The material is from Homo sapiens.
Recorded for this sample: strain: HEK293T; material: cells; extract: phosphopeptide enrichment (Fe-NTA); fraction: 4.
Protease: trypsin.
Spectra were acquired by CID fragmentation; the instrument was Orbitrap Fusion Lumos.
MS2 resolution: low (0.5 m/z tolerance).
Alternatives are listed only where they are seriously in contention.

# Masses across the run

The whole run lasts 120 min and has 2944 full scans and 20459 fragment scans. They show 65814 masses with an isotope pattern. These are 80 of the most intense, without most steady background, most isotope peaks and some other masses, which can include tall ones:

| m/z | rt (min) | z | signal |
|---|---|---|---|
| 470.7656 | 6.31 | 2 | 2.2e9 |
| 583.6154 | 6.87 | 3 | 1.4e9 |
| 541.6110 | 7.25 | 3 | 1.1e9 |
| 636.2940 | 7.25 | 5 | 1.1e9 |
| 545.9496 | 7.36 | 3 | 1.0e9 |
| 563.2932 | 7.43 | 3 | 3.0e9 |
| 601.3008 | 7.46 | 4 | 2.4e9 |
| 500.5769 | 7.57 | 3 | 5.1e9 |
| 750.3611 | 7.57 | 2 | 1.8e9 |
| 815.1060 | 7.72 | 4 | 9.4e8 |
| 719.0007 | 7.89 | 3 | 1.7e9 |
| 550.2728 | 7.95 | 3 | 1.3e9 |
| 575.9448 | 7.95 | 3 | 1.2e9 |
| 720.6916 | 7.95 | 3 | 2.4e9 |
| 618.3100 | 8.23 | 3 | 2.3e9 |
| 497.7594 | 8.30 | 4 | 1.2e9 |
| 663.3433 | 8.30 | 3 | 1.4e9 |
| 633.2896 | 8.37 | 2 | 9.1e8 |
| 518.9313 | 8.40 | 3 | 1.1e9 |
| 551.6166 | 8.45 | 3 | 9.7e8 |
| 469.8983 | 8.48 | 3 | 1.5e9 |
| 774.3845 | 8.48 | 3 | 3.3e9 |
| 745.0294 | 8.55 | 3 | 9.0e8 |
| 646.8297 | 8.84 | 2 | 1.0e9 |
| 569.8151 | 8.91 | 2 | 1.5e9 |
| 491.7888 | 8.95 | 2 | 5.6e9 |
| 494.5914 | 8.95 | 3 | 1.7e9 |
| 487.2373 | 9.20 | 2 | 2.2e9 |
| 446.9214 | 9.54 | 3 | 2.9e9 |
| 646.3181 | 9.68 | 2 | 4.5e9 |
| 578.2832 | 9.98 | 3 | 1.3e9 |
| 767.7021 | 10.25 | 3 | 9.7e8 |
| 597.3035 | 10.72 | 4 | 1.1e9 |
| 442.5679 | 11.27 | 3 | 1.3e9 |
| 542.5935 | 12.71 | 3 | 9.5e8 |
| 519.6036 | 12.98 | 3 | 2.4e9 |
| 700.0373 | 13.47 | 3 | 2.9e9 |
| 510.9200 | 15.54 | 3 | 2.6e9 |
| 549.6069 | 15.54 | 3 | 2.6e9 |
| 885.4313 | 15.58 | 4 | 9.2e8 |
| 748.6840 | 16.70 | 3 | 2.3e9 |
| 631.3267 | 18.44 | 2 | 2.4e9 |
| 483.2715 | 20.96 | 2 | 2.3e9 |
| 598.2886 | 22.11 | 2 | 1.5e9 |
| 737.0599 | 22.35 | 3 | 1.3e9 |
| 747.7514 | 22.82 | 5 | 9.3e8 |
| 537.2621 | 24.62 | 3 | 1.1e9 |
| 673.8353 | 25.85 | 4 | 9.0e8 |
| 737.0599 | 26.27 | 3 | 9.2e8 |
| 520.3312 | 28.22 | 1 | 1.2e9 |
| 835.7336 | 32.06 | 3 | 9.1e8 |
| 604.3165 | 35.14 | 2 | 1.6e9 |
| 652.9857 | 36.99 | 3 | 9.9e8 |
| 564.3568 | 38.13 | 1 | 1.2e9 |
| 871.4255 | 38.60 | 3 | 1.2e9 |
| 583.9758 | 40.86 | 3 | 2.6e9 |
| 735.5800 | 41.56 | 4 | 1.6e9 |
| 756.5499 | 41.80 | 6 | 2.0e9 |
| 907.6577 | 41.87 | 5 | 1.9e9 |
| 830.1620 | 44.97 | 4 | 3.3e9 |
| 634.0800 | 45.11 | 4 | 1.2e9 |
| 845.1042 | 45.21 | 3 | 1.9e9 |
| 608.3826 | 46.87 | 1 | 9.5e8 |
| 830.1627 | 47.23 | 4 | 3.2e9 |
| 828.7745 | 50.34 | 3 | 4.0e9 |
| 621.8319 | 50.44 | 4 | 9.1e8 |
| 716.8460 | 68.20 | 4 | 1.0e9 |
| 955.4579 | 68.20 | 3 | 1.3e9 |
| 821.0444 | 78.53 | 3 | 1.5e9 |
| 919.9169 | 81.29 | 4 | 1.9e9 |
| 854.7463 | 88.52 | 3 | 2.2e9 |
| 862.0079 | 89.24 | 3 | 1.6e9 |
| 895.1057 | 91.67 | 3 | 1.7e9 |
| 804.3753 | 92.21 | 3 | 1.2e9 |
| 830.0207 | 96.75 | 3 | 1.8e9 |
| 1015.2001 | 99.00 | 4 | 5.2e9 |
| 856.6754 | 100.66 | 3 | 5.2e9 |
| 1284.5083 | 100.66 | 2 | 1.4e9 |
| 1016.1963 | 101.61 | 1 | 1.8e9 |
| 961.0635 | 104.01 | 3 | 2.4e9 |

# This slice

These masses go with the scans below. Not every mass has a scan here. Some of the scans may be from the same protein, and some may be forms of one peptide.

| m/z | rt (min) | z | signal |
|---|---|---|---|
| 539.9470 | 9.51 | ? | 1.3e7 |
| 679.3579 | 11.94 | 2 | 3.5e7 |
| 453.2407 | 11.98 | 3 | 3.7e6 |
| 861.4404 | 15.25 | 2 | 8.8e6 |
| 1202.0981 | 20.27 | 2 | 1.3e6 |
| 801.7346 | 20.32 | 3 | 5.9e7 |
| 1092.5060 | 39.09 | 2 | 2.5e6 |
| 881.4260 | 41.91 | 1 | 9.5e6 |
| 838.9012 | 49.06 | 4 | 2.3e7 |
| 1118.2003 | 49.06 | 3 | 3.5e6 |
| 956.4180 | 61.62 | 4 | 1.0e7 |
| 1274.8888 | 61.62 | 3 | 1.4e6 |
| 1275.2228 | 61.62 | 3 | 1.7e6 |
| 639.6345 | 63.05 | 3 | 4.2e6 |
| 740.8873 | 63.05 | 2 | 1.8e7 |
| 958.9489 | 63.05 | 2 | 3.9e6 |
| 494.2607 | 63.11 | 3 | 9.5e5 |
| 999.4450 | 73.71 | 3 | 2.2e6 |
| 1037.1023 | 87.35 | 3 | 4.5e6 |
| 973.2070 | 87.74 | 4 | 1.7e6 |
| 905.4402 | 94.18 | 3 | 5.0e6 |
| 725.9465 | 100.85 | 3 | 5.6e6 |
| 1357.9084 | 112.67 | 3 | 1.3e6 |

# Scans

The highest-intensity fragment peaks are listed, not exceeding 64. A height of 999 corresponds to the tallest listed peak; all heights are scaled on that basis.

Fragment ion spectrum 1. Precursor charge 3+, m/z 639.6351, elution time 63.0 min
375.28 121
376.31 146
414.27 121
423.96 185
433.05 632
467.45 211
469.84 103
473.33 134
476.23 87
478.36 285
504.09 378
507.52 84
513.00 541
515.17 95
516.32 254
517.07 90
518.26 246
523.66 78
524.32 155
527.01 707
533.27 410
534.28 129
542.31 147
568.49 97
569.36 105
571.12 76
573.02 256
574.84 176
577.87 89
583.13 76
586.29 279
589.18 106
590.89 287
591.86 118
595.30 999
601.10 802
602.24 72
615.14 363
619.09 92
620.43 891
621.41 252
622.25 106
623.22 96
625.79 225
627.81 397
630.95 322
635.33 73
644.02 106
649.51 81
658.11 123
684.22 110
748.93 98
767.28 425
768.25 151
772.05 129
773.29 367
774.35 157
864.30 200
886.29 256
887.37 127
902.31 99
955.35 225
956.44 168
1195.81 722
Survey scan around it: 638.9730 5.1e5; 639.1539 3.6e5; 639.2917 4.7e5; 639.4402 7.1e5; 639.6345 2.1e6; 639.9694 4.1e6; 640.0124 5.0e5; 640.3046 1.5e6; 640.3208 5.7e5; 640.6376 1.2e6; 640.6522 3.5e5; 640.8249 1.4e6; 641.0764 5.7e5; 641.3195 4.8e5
Assignment: (tmt)-QENGDLS(ph)PFSGTSLR
Posterior probability: 0.99
From: Isoform 2 of 1-phosphatidylinositol 4,5-bisphosphate phosphodiesterase gamma-1 (PLCG1, P19174-2)
Interpreted peaks: {"375.28": "y3 or y7-18^2", "433.05": "y8^2", "467.45": "y9-98^2", "476.23": "y4", "478.36": "b7-98^2", "515.17": "y5-18", "516.32": "y9^2", "518.26": "b7-18^2", "523.66": "y10-98^2", "527.01": "b7^2 or b8-98^2", "533.27": "y5", "534.28": "y5 isotope", "573.02": "y10^2", "583.13": "b3-18", "601.10": "b3", "620.43": "y6", "621.41": "y6 isotope", "644.02": "b10-98^2", "649.51": "b9^2", "658.11": "b4", "767.28": "y7", "768.25": "y7 isotope", "772.05": "b12^2", "773.29": "b5", "774.35": "b5 isotope", "864.30": "y8", "886.29": "b6", "887.37": "b6 isotope", "955.35": "b7-98", "956.44": "b7-98 isotope"}

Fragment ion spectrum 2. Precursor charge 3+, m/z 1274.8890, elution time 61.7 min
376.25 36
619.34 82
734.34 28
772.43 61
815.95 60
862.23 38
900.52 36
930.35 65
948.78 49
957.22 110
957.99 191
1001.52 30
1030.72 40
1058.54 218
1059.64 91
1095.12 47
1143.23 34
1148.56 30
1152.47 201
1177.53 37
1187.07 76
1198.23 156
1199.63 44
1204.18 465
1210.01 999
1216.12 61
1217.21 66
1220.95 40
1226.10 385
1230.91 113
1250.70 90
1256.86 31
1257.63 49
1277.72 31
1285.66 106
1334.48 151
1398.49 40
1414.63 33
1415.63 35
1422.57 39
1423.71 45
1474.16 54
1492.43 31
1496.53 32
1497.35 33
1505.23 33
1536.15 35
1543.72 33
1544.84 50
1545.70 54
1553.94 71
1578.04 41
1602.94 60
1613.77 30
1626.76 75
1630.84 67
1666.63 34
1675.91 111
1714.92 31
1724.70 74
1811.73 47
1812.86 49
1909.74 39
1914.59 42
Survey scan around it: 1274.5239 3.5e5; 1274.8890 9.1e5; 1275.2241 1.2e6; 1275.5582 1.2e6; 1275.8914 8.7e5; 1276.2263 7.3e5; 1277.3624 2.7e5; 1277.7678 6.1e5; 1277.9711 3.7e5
Assignment: (tmt)-EGETQGVAFEHESPADFQNS(ph)QS(ph)PVQDQDK(tmt)
Posterior probability: 0.98
From: RNA-binding protein 6 (RBM6, P78332)
Interpreted peaks: {"376.25": "y1", "619.34": "y3", "734.34": "y4", "772.43": "b12^2", "815.95": "b13^2", "862.23": "y5", "930.35": "b7", "957.22": "b16^2", "1001.52": "b8", "1058.54": "y7", "1059.64": "y7 isotope", "1095.12": "b18^2", "1148.56": "b9", "1152.47": "b19^2", "1250.70": "b21-98^2", "1277.72": "b10", "1334.48": "b22-98^2", "1414.63": "b11", "1415.63": "b11 isotope", "1536.15": "b25-18^2", "1543.72": "b12", "1553.94": "b26-98^2", "1613.77": "b13-17", "1666.63": "b27^2", "1811.73": "y13-98", "1812.86": "y13-98 isotope", "1909.74": "y13"}

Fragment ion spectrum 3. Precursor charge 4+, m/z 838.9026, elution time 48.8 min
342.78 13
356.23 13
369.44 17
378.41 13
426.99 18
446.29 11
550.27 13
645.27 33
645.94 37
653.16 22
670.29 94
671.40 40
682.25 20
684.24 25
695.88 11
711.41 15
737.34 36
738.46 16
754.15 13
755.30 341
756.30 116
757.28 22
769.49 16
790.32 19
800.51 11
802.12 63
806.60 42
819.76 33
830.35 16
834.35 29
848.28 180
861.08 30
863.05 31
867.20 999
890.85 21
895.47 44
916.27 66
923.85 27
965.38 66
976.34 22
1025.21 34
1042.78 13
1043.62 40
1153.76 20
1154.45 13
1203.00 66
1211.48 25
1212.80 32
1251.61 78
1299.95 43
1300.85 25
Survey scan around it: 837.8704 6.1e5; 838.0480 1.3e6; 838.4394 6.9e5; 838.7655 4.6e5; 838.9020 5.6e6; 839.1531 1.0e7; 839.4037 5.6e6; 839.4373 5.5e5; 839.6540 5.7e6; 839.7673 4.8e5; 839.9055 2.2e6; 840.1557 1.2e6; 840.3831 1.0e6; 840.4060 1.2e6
Assignment: (tmt)-SEHTAPPPEEPTDK(tmt)S(ph)PEAEDPLGVER
Posterior probability: 0.85
Could also be: (tmt)-SEHTAPPPEEPT(ph)DK(tmt)SPEAEDPLGVER 0.10
Positional isomers that this scan does not fully resolve.
From: Zinc finger protein 512B (ZNF512B, Q96KM6)
Interpreted peaks, taking the likeliest candidate: {"670.29": "y6", "671.40": "y6 isotope", "684.24": "b4", "755.30": "b5", "756.30": "b5 isotope", "819.76": "y13-98^2", "867.20": "y21^3", "1025.21": "y16^2", "1153.76": "y19-98^2", "1299.95": "y21^2"}

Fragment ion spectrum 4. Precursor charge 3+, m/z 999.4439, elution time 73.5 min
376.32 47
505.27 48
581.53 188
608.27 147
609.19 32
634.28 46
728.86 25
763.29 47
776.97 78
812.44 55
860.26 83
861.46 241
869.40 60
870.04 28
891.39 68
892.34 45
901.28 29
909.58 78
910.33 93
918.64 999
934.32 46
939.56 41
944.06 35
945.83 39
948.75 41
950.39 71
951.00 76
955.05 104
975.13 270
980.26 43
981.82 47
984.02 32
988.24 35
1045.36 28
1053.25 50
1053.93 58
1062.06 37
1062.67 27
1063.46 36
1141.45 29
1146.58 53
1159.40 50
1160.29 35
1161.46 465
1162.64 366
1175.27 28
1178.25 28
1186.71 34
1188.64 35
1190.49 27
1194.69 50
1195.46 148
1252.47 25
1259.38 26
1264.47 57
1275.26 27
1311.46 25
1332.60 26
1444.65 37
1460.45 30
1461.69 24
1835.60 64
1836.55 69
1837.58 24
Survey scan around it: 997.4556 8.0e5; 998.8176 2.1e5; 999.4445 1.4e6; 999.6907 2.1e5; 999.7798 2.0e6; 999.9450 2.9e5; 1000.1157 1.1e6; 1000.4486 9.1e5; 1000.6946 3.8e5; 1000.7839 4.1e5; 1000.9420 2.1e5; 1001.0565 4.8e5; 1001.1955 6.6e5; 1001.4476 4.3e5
Assignment: (tmt)-SYQPWGNVPDANYTS(ph)DEEEEK(tmt)
Posterior probability: 0.50
Could also be: (tmt)-SYQPWGNVPDANYT(ph)SDEEEEK(tmt) 0.25; (tmt)-SYQPWGNVPDANY(ph)TSDEEEEK(tmt) 0.25
Positional isomers that this scan does not fully resolve.
From: Serine/threonine-protein kinase 33 (STK33, Q9BYT3)
Interpreted peaks, taking the likeliest candidate: {"376.32": "y1", "505.27": "y2", "581.53": "b8^2", "608.27": "b3", "609.19": "b3 isotope", "634.28": "y3", "776.97": "y10^2", "812.44": "y11^2", "861.46": "b13^2", "869.40": "y13-98^2", "891.39": "b5", "910.33": "y13-17^2", "918.64": "y13^2", "1161.46": "b8", "1162.64": "b8 isotope", "1195.46": "y18^2", "1444.65": "b11", "1835.60": "y13", "1836.55": "y13 isotope"}

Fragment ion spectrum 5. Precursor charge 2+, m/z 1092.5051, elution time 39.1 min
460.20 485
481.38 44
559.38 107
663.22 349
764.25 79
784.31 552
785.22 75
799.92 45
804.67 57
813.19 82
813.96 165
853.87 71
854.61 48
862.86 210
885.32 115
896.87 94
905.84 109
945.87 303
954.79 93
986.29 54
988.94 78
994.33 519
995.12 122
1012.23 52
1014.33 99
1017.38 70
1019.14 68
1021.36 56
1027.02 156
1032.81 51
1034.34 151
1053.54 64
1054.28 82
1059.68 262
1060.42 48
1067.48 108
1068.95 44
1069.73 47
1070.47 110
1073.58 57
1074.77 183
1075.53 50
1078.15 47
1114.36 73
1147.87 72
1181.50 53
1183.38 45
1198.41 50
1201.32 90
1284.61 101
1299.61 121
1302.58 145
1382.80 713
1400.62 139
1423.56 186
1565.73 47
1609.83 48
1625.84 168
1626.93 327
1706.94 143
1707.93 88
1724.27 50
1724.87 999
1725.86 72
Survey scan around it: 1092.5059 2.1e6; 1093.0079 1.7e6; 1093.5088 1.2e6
Assignment: (tmt)-NHLS(ph)PQQGGATPQVPSPC(cam)
Posterior probability: 0.99
From: Sentrin-specific protease 3 (SENP3, Q9H4L4)
Interpreted peaks: {"460.20": "y4", "481.38": "b2", "559.38": "y5", "663.22": "b4-98", "784.31": "y7", "785.22": "y7 isotope", "862.86": "b14^2 or b15-98^2", "885.32": "y8", "954.79": "b17-98^2 or b16^2", "1053.54": "y11-17", "1070.47": "y11", "1073.58": "b8-98", "1114.36": "b7", "1181.50": "y12-17", "1198.41": "y12", "1299.61": "b10", "1302.58": "b11-98", "1400.62": "b11", "1423.56": "y14", "1625.84": "b13", "1626.93": "b14-98", "1706.94": "b14-18", "1707.93": "b14-18 isotope", "1724.87": "b14", "1725.86": "b14 isotope"}

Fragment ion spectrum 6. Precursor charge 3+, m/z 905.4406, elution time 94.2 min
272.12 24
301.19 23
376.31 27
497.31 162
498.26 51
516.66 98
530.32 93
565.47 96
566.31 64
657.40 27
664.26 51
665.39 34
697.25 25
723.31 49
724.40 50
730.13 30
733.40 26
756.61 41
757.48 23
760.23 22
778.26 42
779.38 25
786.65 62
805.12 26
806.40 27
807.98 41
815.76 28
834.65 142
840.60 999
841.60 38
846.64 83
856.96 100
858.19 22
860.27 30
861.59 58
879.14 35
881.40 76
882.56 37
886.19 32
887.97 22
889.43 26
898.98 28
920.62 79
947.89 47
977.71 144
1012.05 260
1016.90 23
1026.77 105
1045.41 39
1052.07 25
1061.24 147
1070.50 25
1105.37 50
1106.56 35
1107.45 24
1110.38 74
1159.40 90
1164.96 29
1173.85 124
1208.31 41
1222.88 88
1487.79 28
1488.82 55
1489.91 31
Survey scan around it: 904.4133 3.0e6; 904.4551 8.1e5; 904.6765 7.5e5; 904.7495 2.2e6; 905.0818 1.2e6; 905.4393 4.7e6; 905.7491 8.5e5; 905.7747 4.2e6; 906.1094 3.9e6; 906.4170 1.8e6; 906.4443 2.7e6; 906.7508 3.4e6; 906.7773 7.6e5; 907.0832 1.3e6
Assignment: (tmt)-APVPEPGLDLS(ph)LSPRPDS(ph)PQPR
Posterior probability: 0.50
Could also be: (tmt)-APVPEPGLDLSLS(ph)PRPDS(ph)PQPR 0.50
Positional isomers that this scan does not fully resolve.
From: Protein phosphatase 1 regulatory subunit 35 (PPP1R35, Q8TAP8)
Interpreted peaks, taking the likeliest candidate: {"272.12": "y2", "301.19": "b1", "497.31": "y4 or b3", "516.66": "y8^2 or y9-98^2", "565.47": "y9^2", "664.26": "y5", "723.31": "b5", "756.61": "y13-98^2", "778.26": "y7-98", "898.98": "y16-98^2", "1012.05": "y18-98^2", "1061.24": "y18^2", "1159.40": "y20^2", "1487.79": "b13-98"}

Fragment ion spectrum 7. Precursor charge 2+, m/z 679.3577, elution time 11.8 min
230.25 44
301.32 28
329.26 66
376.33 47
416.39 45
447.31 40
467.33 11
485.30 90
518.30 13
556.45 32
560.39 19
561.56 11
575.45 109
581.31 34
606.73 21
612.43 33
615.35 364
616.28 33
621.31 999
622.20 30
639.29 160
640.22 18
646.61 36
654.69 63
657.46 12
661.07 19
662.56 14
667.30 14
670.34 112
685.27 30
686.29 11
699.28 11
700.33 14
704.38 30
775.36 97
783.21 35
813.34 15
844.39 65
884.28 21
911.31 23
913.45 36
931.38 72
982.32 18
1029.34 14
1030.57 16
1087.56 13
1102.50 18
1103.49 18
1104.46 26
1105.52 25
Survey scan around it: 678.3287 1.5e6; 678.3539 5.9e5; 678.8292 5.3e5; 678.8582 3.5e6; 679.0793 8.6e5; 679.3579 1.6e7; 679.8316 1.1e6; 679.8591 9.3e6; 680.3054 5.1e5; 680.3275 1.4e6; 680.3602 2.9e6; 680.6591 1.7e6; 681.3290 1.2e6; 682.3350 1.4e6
Assignment: (tmt)-VSS(ph)AEGAAK(tmt)
Posterior probability: 0.95
From: Non-histone chromosomal protein HMG-14 (HMGN1, P05114)
Interpreted peaks: {"301.32": "a1", "329.26": "b1", "376.33": "y1", "416.39": "b2", "447.31": "y2", "485.30": "b3-98", "556.45": "b4-98", "575.45": "y4", "670.34": "parent-18^2", "685.27": "b5-98", "704.38": "y5", "775.36": "y6", "783.21": "b5", "844.39": "y7-98", "911.31": "b7", "931.38": "y8-98"}

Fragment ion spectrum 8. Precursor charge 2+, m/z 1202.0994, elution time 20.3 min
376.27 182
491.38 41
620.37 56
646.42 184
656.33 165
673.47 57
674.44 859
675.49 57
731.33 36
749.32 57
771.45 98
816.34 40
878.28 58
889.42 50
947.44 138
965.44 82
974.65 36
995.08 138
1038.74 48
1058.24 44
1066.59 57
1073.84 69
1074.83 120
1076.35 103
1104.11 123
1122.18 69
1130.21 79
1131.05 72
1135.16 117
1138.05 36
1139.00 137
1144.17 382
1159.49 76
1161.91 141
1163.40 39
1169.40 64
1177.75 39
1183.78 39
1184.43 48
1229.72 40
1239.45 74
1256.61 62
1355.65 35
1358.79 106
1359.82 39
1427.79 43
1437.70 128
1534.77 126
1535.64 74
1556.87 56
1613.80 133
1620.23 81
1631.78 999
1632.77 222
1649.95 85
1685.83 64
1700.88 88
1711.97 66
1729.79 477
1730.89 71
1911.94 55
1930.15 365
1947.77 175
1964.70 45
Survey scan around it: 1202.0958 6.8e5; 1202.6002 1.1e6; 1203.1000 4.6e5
Assignment: (tmt)-SK(tmt)PPPTYES(ph)EEEDK(tmt)
Posterior probability: 0.99
From: Bromodomain-containing protein 4 (BRD4, O60885)
Interpreted peaks: {"376.27": "y1", "491.38": "y2", "620.37": "y3", "646.42": "a2", "656.33": "b2-18", "674.44": "b2", "675.49": "b2 isotope", "731.33": "y4-18", "749.32": "y4", "771.45": "b3", "816.34": "y12-98^2", "947.44": "y6-98", "965.44": "b13-98^2 or b5", "995.08": "y13-98^2", "1038.74": "a6", "1066.59": "b6", "1229.72": "b7", "1239.45": "y8-98", "1358.79": "b8", "1359.82": "b8 isotope", "1427.79": "b9-98", "1437.70": "y10-98", "1534.77": "y11-98", "1556.87": "b10-98", "1631.78": "y12-98", "1685.83": "b11-98", "1729.79": "y12", "1730.89": "y12 isotope", "1930.15": "b13-98"}

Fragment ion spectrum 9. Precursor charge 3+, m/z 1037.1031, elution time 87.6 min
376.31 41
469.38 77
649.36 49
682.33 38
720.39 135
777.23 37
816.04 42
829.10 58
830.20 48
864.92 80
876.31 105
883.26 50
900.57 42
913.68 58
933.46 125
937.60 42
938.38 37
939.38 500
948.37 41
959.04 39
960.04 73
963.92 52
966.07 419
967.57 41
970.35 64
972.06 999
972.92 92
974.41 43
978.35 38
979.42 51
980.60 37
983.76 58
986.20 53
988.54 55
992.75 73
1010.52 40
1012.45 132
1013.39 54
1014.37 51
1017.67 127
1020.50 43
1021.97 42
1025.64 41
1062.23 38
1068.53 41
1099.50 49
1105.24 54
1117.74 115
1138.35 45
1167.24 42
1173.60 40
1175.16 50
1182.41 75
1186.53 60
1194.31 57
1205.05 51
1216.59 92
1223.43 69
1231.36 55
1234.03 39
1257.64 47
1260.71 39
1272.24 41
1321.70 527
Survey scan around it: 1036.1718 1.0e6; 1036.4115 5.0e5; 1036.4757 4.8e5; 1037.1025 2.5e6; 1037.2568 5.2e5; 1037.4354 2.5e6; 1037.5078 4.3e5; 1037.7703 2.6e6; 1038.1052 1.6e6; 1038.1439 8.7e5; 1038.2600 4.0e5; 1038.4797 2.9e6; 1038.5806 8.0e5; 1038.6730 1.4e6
Assignment: (tmt)-GIS(ph)PIVFDRS(ph)GS(ph)S(ph)ASESYAGSEK(tmt)
Posterior probability: 0.75
Could also be: (tmt)-GIS(ph)PIVFDRS(ph)GSS(ph)AS(ph)ESYAGSEK(tmt) 0.05; (tmt)-GIS(ph)PIVFDRS(ph)GS(ph)SAS(ph)ESYAGSEK(tmt) 0.05
Positional isomers that this scan does not fully resolve.
From: YTH domain-containing protein 1 (YTHDC1, Q96MU7)
Interpreted peaks, taking the likeliest candidate: {"376.31": "y1", "649.36": "y4", "682.33": "b10-98^2", "720.39": "y5", "777.23": "b5", "876.31": "b6", "883.26": "y6", "970.35": "y7", "1068.53": "y17-98^2", "1099.50": "y8", "1117.74": "y17^2 or y18-98^2", "1138.35": "b8", "1186.53": "y9", "1257.64": "y10"}

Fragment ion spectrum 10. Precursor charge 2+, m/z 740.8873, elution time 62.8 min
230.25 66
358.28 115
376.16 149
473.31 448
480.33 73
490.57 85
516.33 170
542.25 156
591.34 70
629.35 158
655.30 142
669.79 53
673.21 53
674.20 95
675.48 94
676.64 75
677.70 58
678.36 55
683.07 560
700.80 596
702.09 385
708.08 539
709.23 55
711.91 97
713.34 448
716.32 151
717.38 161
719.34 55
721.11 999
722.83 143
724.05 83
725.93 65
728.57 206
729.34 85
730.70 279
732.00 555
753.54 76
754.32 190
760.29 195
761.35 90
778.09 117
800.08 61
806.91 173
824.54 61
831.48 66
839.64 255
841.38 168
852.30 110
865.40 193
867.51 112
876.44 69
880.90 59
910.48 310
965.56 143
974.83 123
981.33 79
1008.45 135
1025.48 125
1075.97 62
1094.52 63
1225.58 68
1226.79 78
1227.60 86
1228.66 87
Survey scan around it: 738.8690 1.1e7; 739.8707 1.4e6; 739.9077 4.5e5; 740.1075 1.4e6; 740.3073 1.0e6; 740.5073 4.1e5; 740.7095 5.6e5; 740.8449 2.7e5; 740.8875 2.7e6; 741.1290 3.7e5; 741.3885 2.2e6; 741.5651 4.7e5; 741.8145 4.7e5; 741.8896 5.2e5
Assignment: (tmt)-QDS(ph)LVINLNR
Posterior probability: 0.99
From: FACT complex subunit SPT16 (SUPT16H, Q9Y5B9)
Interpreted peaks: {"358.28": "b1", "473.31": "b2", "516.33": "y4", "542.25": "b3-98", "629.35": "y5", "655.30": "b4-98", "728.57": "y6", "732.00": "parent-18^2", "753.54": "b4", "852.30": "b5", "867.51": "b6-98", "910.48": "y8-98", "965.56": "b6", "1008.45": "y8", "1025.48": "y9-98"}

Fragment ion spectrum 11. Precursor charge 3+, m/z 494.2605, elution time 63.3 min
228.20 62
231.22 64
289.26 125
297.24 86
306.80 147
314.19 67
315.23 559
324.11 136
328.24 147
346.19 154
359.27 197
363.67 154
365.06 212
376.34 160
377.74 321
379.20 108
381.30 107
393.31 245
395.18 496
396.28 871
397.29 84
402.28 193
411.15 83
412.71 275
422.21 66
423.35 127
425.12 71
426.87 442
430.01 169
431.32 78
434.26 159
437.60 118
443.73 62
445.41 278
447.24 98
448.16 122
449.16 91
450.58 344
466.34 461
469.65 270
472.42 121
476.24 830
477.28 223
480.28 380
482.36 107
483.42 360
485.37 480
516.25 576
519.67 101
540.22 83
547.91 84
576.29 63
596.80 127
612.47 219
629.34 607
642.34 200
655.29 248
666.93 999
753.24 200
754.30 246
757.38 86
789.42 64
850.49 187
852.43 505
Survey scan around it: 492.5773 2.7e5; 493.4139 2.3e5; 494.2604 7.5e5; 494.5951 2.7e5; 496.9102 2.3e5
Same neutral mass as scan 10, at another charge and at about the same time. The peaks in common include scan 10's b4, b5, y4 and y5.
Assignment: (tmt)-QDS(ph)LVINLNR
Posterior probability: 0.99
From: FACT complex subunit SPT16 (SUPT16H, Q9Y5B9)
Interpreted peaks: {"289.26": "y2", "315.23": "y5^2", "365.06": "y6^2", "377.74": "b5-98^2", "402.28": "y3", "426.87": "b5^2", "434.26": "b6-98^2", "483.42": "b6^2", "516.25": "y4", "540.22": "b7^2", "547.91": "b8-98^2", "596.80": "b8^2", "629.34": "y5", "655.29": "b4-98", "753.24": "b4", "852.43": "b5"}

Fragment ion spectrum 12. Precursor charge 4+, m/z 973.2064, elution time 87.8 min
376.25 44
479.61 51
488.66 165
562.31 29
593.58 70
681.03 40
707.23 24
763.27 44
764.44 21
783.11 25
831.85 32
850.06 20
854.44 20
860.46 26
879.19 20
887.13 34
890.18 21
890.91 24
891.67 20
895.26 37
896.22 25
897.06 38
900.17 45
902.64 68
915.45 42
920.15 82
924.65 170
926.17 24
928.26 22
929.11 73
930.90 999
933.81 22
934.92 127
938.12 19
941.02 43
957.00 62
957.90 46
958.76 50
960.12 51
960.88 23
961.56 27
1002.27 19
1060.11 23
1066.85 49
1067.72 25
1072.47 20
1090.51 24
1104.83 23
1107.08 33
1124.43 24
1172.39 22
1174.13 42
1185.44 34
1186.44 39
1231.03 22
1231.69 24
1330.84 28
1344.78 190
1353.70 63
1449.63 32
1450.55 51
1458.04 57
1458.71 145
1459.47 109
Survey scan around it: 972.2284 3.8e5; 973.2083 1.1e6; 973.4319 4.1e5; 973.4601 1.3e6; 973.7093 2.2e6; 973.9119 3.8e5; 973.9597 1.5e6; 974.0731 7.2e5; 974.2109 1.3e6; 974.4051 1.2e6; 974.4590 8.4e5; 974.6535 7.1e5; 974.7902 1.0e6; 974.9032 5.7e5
Assignment: (tmt)-TRSWDY(ph)IEGQDETLENVNSGTPIPDSNGEK(tmt)
Posterior probability: 0.65
Could also be: (tmt)-TRS(ph)WDYIEGQDETLENVNSGTPIPDSNGEK(tmt) 0.10; (tmt)-T(ph)RSWDYIEGQDETLENVNSGTPIPDSNGEK(tmt) 0.05
Positional isomers that this scan does not fully resolve.
From: Rho GTPase-activating protein 21 (ARHGAP21, Q5T5U3), if the peptide is right
Interpreted peaks, taking the likeliest candidate: {"376.25": "y1", "488.66": "y7^2", "562.31": "y3", "763.27": "y5", "764.44": "y5 isotope", "860.46": "y6-18", "934.92": "y16-18^2", "1231.69": "b7"}

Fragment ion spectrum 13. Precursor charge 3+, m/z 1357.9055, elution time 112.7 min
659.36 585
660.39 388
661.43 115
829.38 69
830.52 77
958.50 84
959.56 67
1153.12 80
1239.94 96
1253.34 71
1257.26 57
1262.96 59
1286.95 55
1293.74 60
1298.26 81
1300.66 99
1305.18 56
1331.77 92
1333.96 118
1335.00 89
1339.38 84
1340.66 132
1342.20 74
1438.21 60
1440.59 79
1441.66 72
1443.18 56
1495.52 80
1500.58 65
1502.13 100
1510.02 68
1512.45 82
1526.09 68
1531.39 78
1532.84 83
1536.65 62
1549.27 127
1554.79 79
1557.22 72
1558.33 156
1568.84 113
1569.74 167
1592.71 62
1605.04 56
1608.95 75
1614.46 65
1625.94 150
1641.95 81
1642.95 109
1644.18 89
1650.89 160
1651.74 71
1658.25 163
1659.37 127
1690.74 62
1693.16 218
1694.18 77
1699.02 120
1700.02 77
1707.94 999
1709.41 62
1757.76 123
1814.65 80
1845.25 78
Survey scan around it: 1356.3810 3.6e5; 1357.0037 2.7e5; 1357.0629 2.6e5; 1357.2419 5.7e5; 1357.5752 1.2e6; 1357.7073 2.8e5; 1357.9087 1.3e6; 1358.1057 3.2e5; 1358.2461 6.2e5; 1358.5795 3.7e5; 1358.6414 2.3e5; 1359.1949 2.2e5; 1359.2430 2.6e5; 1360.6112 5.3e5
Assignment: none found

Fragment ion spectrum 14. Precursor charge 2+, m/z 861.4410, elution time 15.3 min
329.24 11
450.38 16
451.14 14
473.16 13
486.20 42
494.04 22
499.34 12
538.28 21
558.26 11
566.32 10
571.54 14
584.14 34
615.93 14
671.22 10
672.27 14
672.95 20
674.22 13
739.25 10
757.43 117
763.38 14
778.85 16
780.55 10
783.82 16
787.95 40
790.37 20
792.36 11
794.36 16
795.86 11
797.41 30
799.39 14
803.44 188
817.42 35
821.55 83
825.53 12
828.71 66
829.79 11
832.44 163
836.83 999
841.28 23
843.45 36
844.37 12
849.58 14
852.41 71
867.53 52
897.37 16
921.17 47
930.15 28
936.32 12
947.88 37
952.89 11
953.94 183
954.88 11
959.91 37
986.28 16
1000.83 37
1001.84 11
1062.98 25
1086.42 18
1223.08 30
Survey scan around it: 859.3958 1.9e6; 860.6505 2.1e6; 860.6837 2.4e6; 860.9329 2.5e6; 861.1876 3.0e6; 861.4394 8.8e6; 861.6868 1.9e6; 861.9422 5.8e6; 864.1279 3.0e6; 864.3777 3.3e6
Assignment: (tmt)-QQTST(ph)PVLTQPGR
Posterior probability: 0.80
Could also be: (tmt)-QQTS(ph)TPVLTQPGR 0.05
Positional isomers that this scan does not fully resolve.
From: Rho GTPase-activating protein 21 (ARHGAP21, Q5T5U3)
Interpreted peaks, taking the likeliest candidate: {"486.20": "b2", "757.43": "b5-98", "852.41": "parent-18^2", "867.53": "y8"}

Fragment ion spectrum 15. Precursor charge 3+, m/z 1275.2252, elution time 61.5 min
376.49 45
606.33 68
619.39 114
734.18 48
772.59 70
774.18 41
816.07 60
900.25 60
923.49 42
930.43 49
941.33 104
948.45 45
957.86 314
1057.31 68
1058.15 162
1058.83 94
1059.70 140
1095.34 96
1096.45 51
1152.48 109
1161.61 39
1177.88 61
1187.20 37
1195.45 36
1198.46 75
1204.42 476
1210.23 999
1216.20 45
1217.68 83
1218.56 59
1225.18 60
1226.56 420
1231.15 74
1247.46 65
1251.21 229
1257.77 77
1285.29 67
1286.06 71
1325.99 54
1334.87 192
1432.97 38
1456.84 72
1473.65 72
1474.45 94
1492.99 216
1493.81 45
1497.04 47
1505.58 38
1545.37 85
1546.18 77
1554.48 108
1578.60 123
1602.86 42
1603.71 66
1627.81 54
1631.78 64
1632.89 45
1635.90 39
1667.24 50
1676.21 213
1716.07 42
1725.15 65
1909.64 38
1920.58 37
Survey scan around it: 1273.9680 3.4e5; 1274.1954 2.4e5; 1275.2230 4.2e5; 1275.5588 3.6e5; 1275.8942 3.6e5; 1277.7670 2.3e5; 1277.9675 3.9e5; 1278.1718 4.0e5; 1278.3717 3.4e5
Assignment: (tmt)-EGETQGVAFEHES(ph)PADFQNSQS(ph)PVQDQDK(tmt) picked at isotope +1
Posterior probability: 0.30
Could also be: (tmt)-EGETQGVAFEHESPADFQN(deam)S(ph)QS(ph)PVQDQDK(tmt) 0.25; (tmt)-EGETQGVAFEHESPADFQNS(ph)QS(ph)PVQDQDK(tmt) picked at isotope +1 0.10; (tmt)-EGETQGVAFEHESPADFQ(deam)NS(ph)QS(ph)PVQDQDK(tmt) 0.10
From: RNA-binding protein 6 (RBM6, P78332), if the peptide is right
Interpreted peaks, taking the likeliest candidate: {"619.39": "y3", "734.18": "y4", "772.59": "b12^2", "774.18": "b5", "930.43": "b7", "941.33": "y21^3", "948.45": "b16-98^2", "1059.70": "y25^3", "1226.56": "b20-18^2", "1456.84": "y11-98", "1545.37": "b25^2", "1554.48": "y11", "1602.86": "b26^2"}

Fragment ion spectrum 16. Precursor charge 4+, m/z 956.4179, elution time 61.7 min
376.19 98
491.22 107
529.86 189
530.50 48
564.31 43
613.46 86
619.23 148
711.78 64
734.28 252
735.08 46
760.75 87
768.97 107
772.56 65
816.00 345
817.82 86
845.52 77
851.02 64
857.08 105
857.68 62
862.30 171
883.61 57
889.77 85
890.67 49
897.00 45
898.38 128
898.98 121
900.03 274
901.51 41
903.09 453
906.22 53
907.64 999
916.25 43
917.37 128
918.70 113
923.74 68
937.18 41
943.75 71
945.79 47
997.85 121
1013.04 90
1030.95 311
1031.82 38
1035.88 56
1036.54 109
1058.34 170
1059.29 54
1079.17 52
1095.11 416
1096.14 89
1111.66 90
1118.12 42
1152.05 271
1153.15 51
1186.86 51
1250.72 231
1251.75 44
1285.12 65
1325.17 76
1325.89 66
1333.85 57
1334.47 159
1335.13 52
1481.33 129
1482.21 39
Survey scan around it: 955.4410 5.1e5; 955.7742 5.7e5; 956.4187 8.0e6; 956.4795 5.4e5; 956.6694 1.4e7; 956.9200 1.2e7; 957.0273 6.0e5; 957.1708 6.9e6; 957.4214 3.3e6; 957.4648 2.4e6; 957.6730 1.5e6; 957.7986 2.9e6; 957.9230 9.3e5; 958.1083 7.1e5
The same neutral mass as scan 2, at another charge and at about the same time. Recurring here: that scan's b13^2, b18^2, b19^2, y1, y3, y4, y5 and y7.
Assignment: (tmt)-EGETQGVAFEHESPADFQNS(ph)QS(ph)PVQDQDK(tmt)
Posterior probability: 0.99
From: RNA-binding protein 6 (RBM6, P78332)
Interpreted peaks: {"376.19": "y1", "491.22": "y2", "529.86": "y7^2", "564.31": "y8-98^2", "613.46": "y8^2", "619.23": "y3", "711.78": "y10-98^2", "734.28": "y4", "760.75": "y10^2", "768.97": "y11-98^2", "816.00": "b13^2", "817.82": "y11^2", "862.30": "y5", "900.03": "b15^2", "906.22": "y13-98^2", "1013.04": "y14^2", "1030.95": "b17^2", "1058.34": "y7", "1059.29": "y7 isotope", "1095.11": "b18^2", "1152.05": "b19^2", "1250.72": "b21-98^2", "1334.47": "b22-98^2", "1481.33": "b24^2"}

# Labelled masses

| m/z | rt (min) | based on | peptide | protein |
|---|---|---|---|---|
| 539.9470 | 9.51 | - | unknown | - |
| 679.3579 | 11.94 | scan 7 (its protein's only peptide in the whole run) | (tmt)-VSS(ph)AEGAAK(tmt) | HMGN1 (rests on one peptide) |
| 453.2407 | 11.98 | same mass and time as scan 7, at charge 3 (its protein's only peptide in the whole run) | (tmt)-VSS(ph)AEGAAK(tmt) | HMGN1 (rests on one peptide) |
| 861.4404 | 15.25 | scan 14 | (tmt)-QQTST(ph)PVLTQPGR (site uncertain) | ARHGAP21 |
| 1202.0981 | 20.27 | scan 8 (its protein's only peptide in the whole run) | (tmt)-SK(tmt)PPPTYES(ph)EEEDK(tmt) | BRD4 (rests on one peptide) |
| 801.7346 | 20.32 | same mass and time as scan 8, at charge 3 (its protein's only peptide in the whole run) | (tmt)-SK(tmt)PPPTYES(ph)EEEDK(tmt) | BRD4 (rests on one peptide) |
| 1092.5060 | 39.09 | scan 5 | (tmt)-NHLS(ph)PQQGGATPQVPSPC(cam) | SENP3 |
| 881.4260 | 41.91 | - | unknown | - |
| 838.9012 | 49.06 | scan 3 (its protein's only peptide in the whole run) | (tmt)-SEHTAPPPEEPTDK(tmt)S(ph)PEAEDPLGVER (site uncertain) | ZNF512B (rests on one peptide) |
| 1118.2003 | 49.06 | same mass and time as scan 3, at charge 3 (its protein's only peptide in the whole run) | (tmt)-SEHTAPPPEEPTDK(tmt)S(ph)PEAEDPLGVER (site uncertain) | ZNF512B (rests on one peptide) |
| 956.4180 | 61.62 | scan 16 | (tmt)-EGETQGVAFEHESPADFQNS(ph)QS(ph)PVQDQDK(tmt) | RBM6 |
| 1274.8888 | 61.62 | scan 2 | (tmt)-EGETQGVAFEHESPADFQNS(ph)QS(ph)PVQDQDK(tmt) | RBM6 |
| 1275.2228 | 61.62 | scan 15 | (tmt)-EGETQGVAFEHES(ph)PADFQNSQS(ph)PVQDQDK(tmt) picked at isotope +1 (only a guess) | RBM6, if the peptide is right |
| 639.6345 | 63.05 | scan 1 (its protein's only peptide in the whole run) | (tmt)-QENGDLS(ph)PFSGTSLR | PLCG1 (rests on one peptide) |
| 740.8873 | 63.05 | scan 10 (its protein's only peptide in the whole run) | (tmt)-QDS(ph)LVINLNR | SUPT16H (rests on one peptide) |
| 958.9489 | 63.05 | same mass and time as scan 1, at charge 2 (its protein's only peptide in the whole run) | (tmt)-QENGDLS(ph)PFSGTSLR | PLCG1 (rests on one peptide) |
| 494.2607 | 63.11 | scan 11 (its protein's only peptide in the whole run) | (tmt)-QDS(ph)LVINLNR | SUPT16H (rests on one peptide) |
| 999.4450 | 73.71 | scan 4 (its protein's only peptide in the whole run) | (tmt)-SYQPWGNVPDANYTS(ph)DEEEEK(tmt) (site uncertain) | STK33 (rests on one peptide) |
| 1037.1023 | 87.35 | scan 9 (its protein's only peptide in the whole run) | (tmt)-GIS(ph)PIVFDRS(ph)GS(ph)S(ph)ASESYAGSEK(tmt) (site uncertain) | YTHDC1 (rests on one peptide) |
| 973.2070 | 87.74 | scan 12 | (tmt)-TRSWDY(ph)IEGQDETLENVNSGTPIPDSNGEK(tmt) (uncertain) | ARHGAP21, if the peptide is right |
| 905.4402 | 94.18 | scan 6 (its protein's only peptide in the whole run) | (tmt)-APVPEPGLDLS(ph)LSPRPDS(ph)PQPR (site uncertain) | PPP1R35 (rests on one peptide) |
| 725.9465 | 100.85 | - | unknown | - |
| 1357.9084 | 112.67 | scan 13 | unknown | - |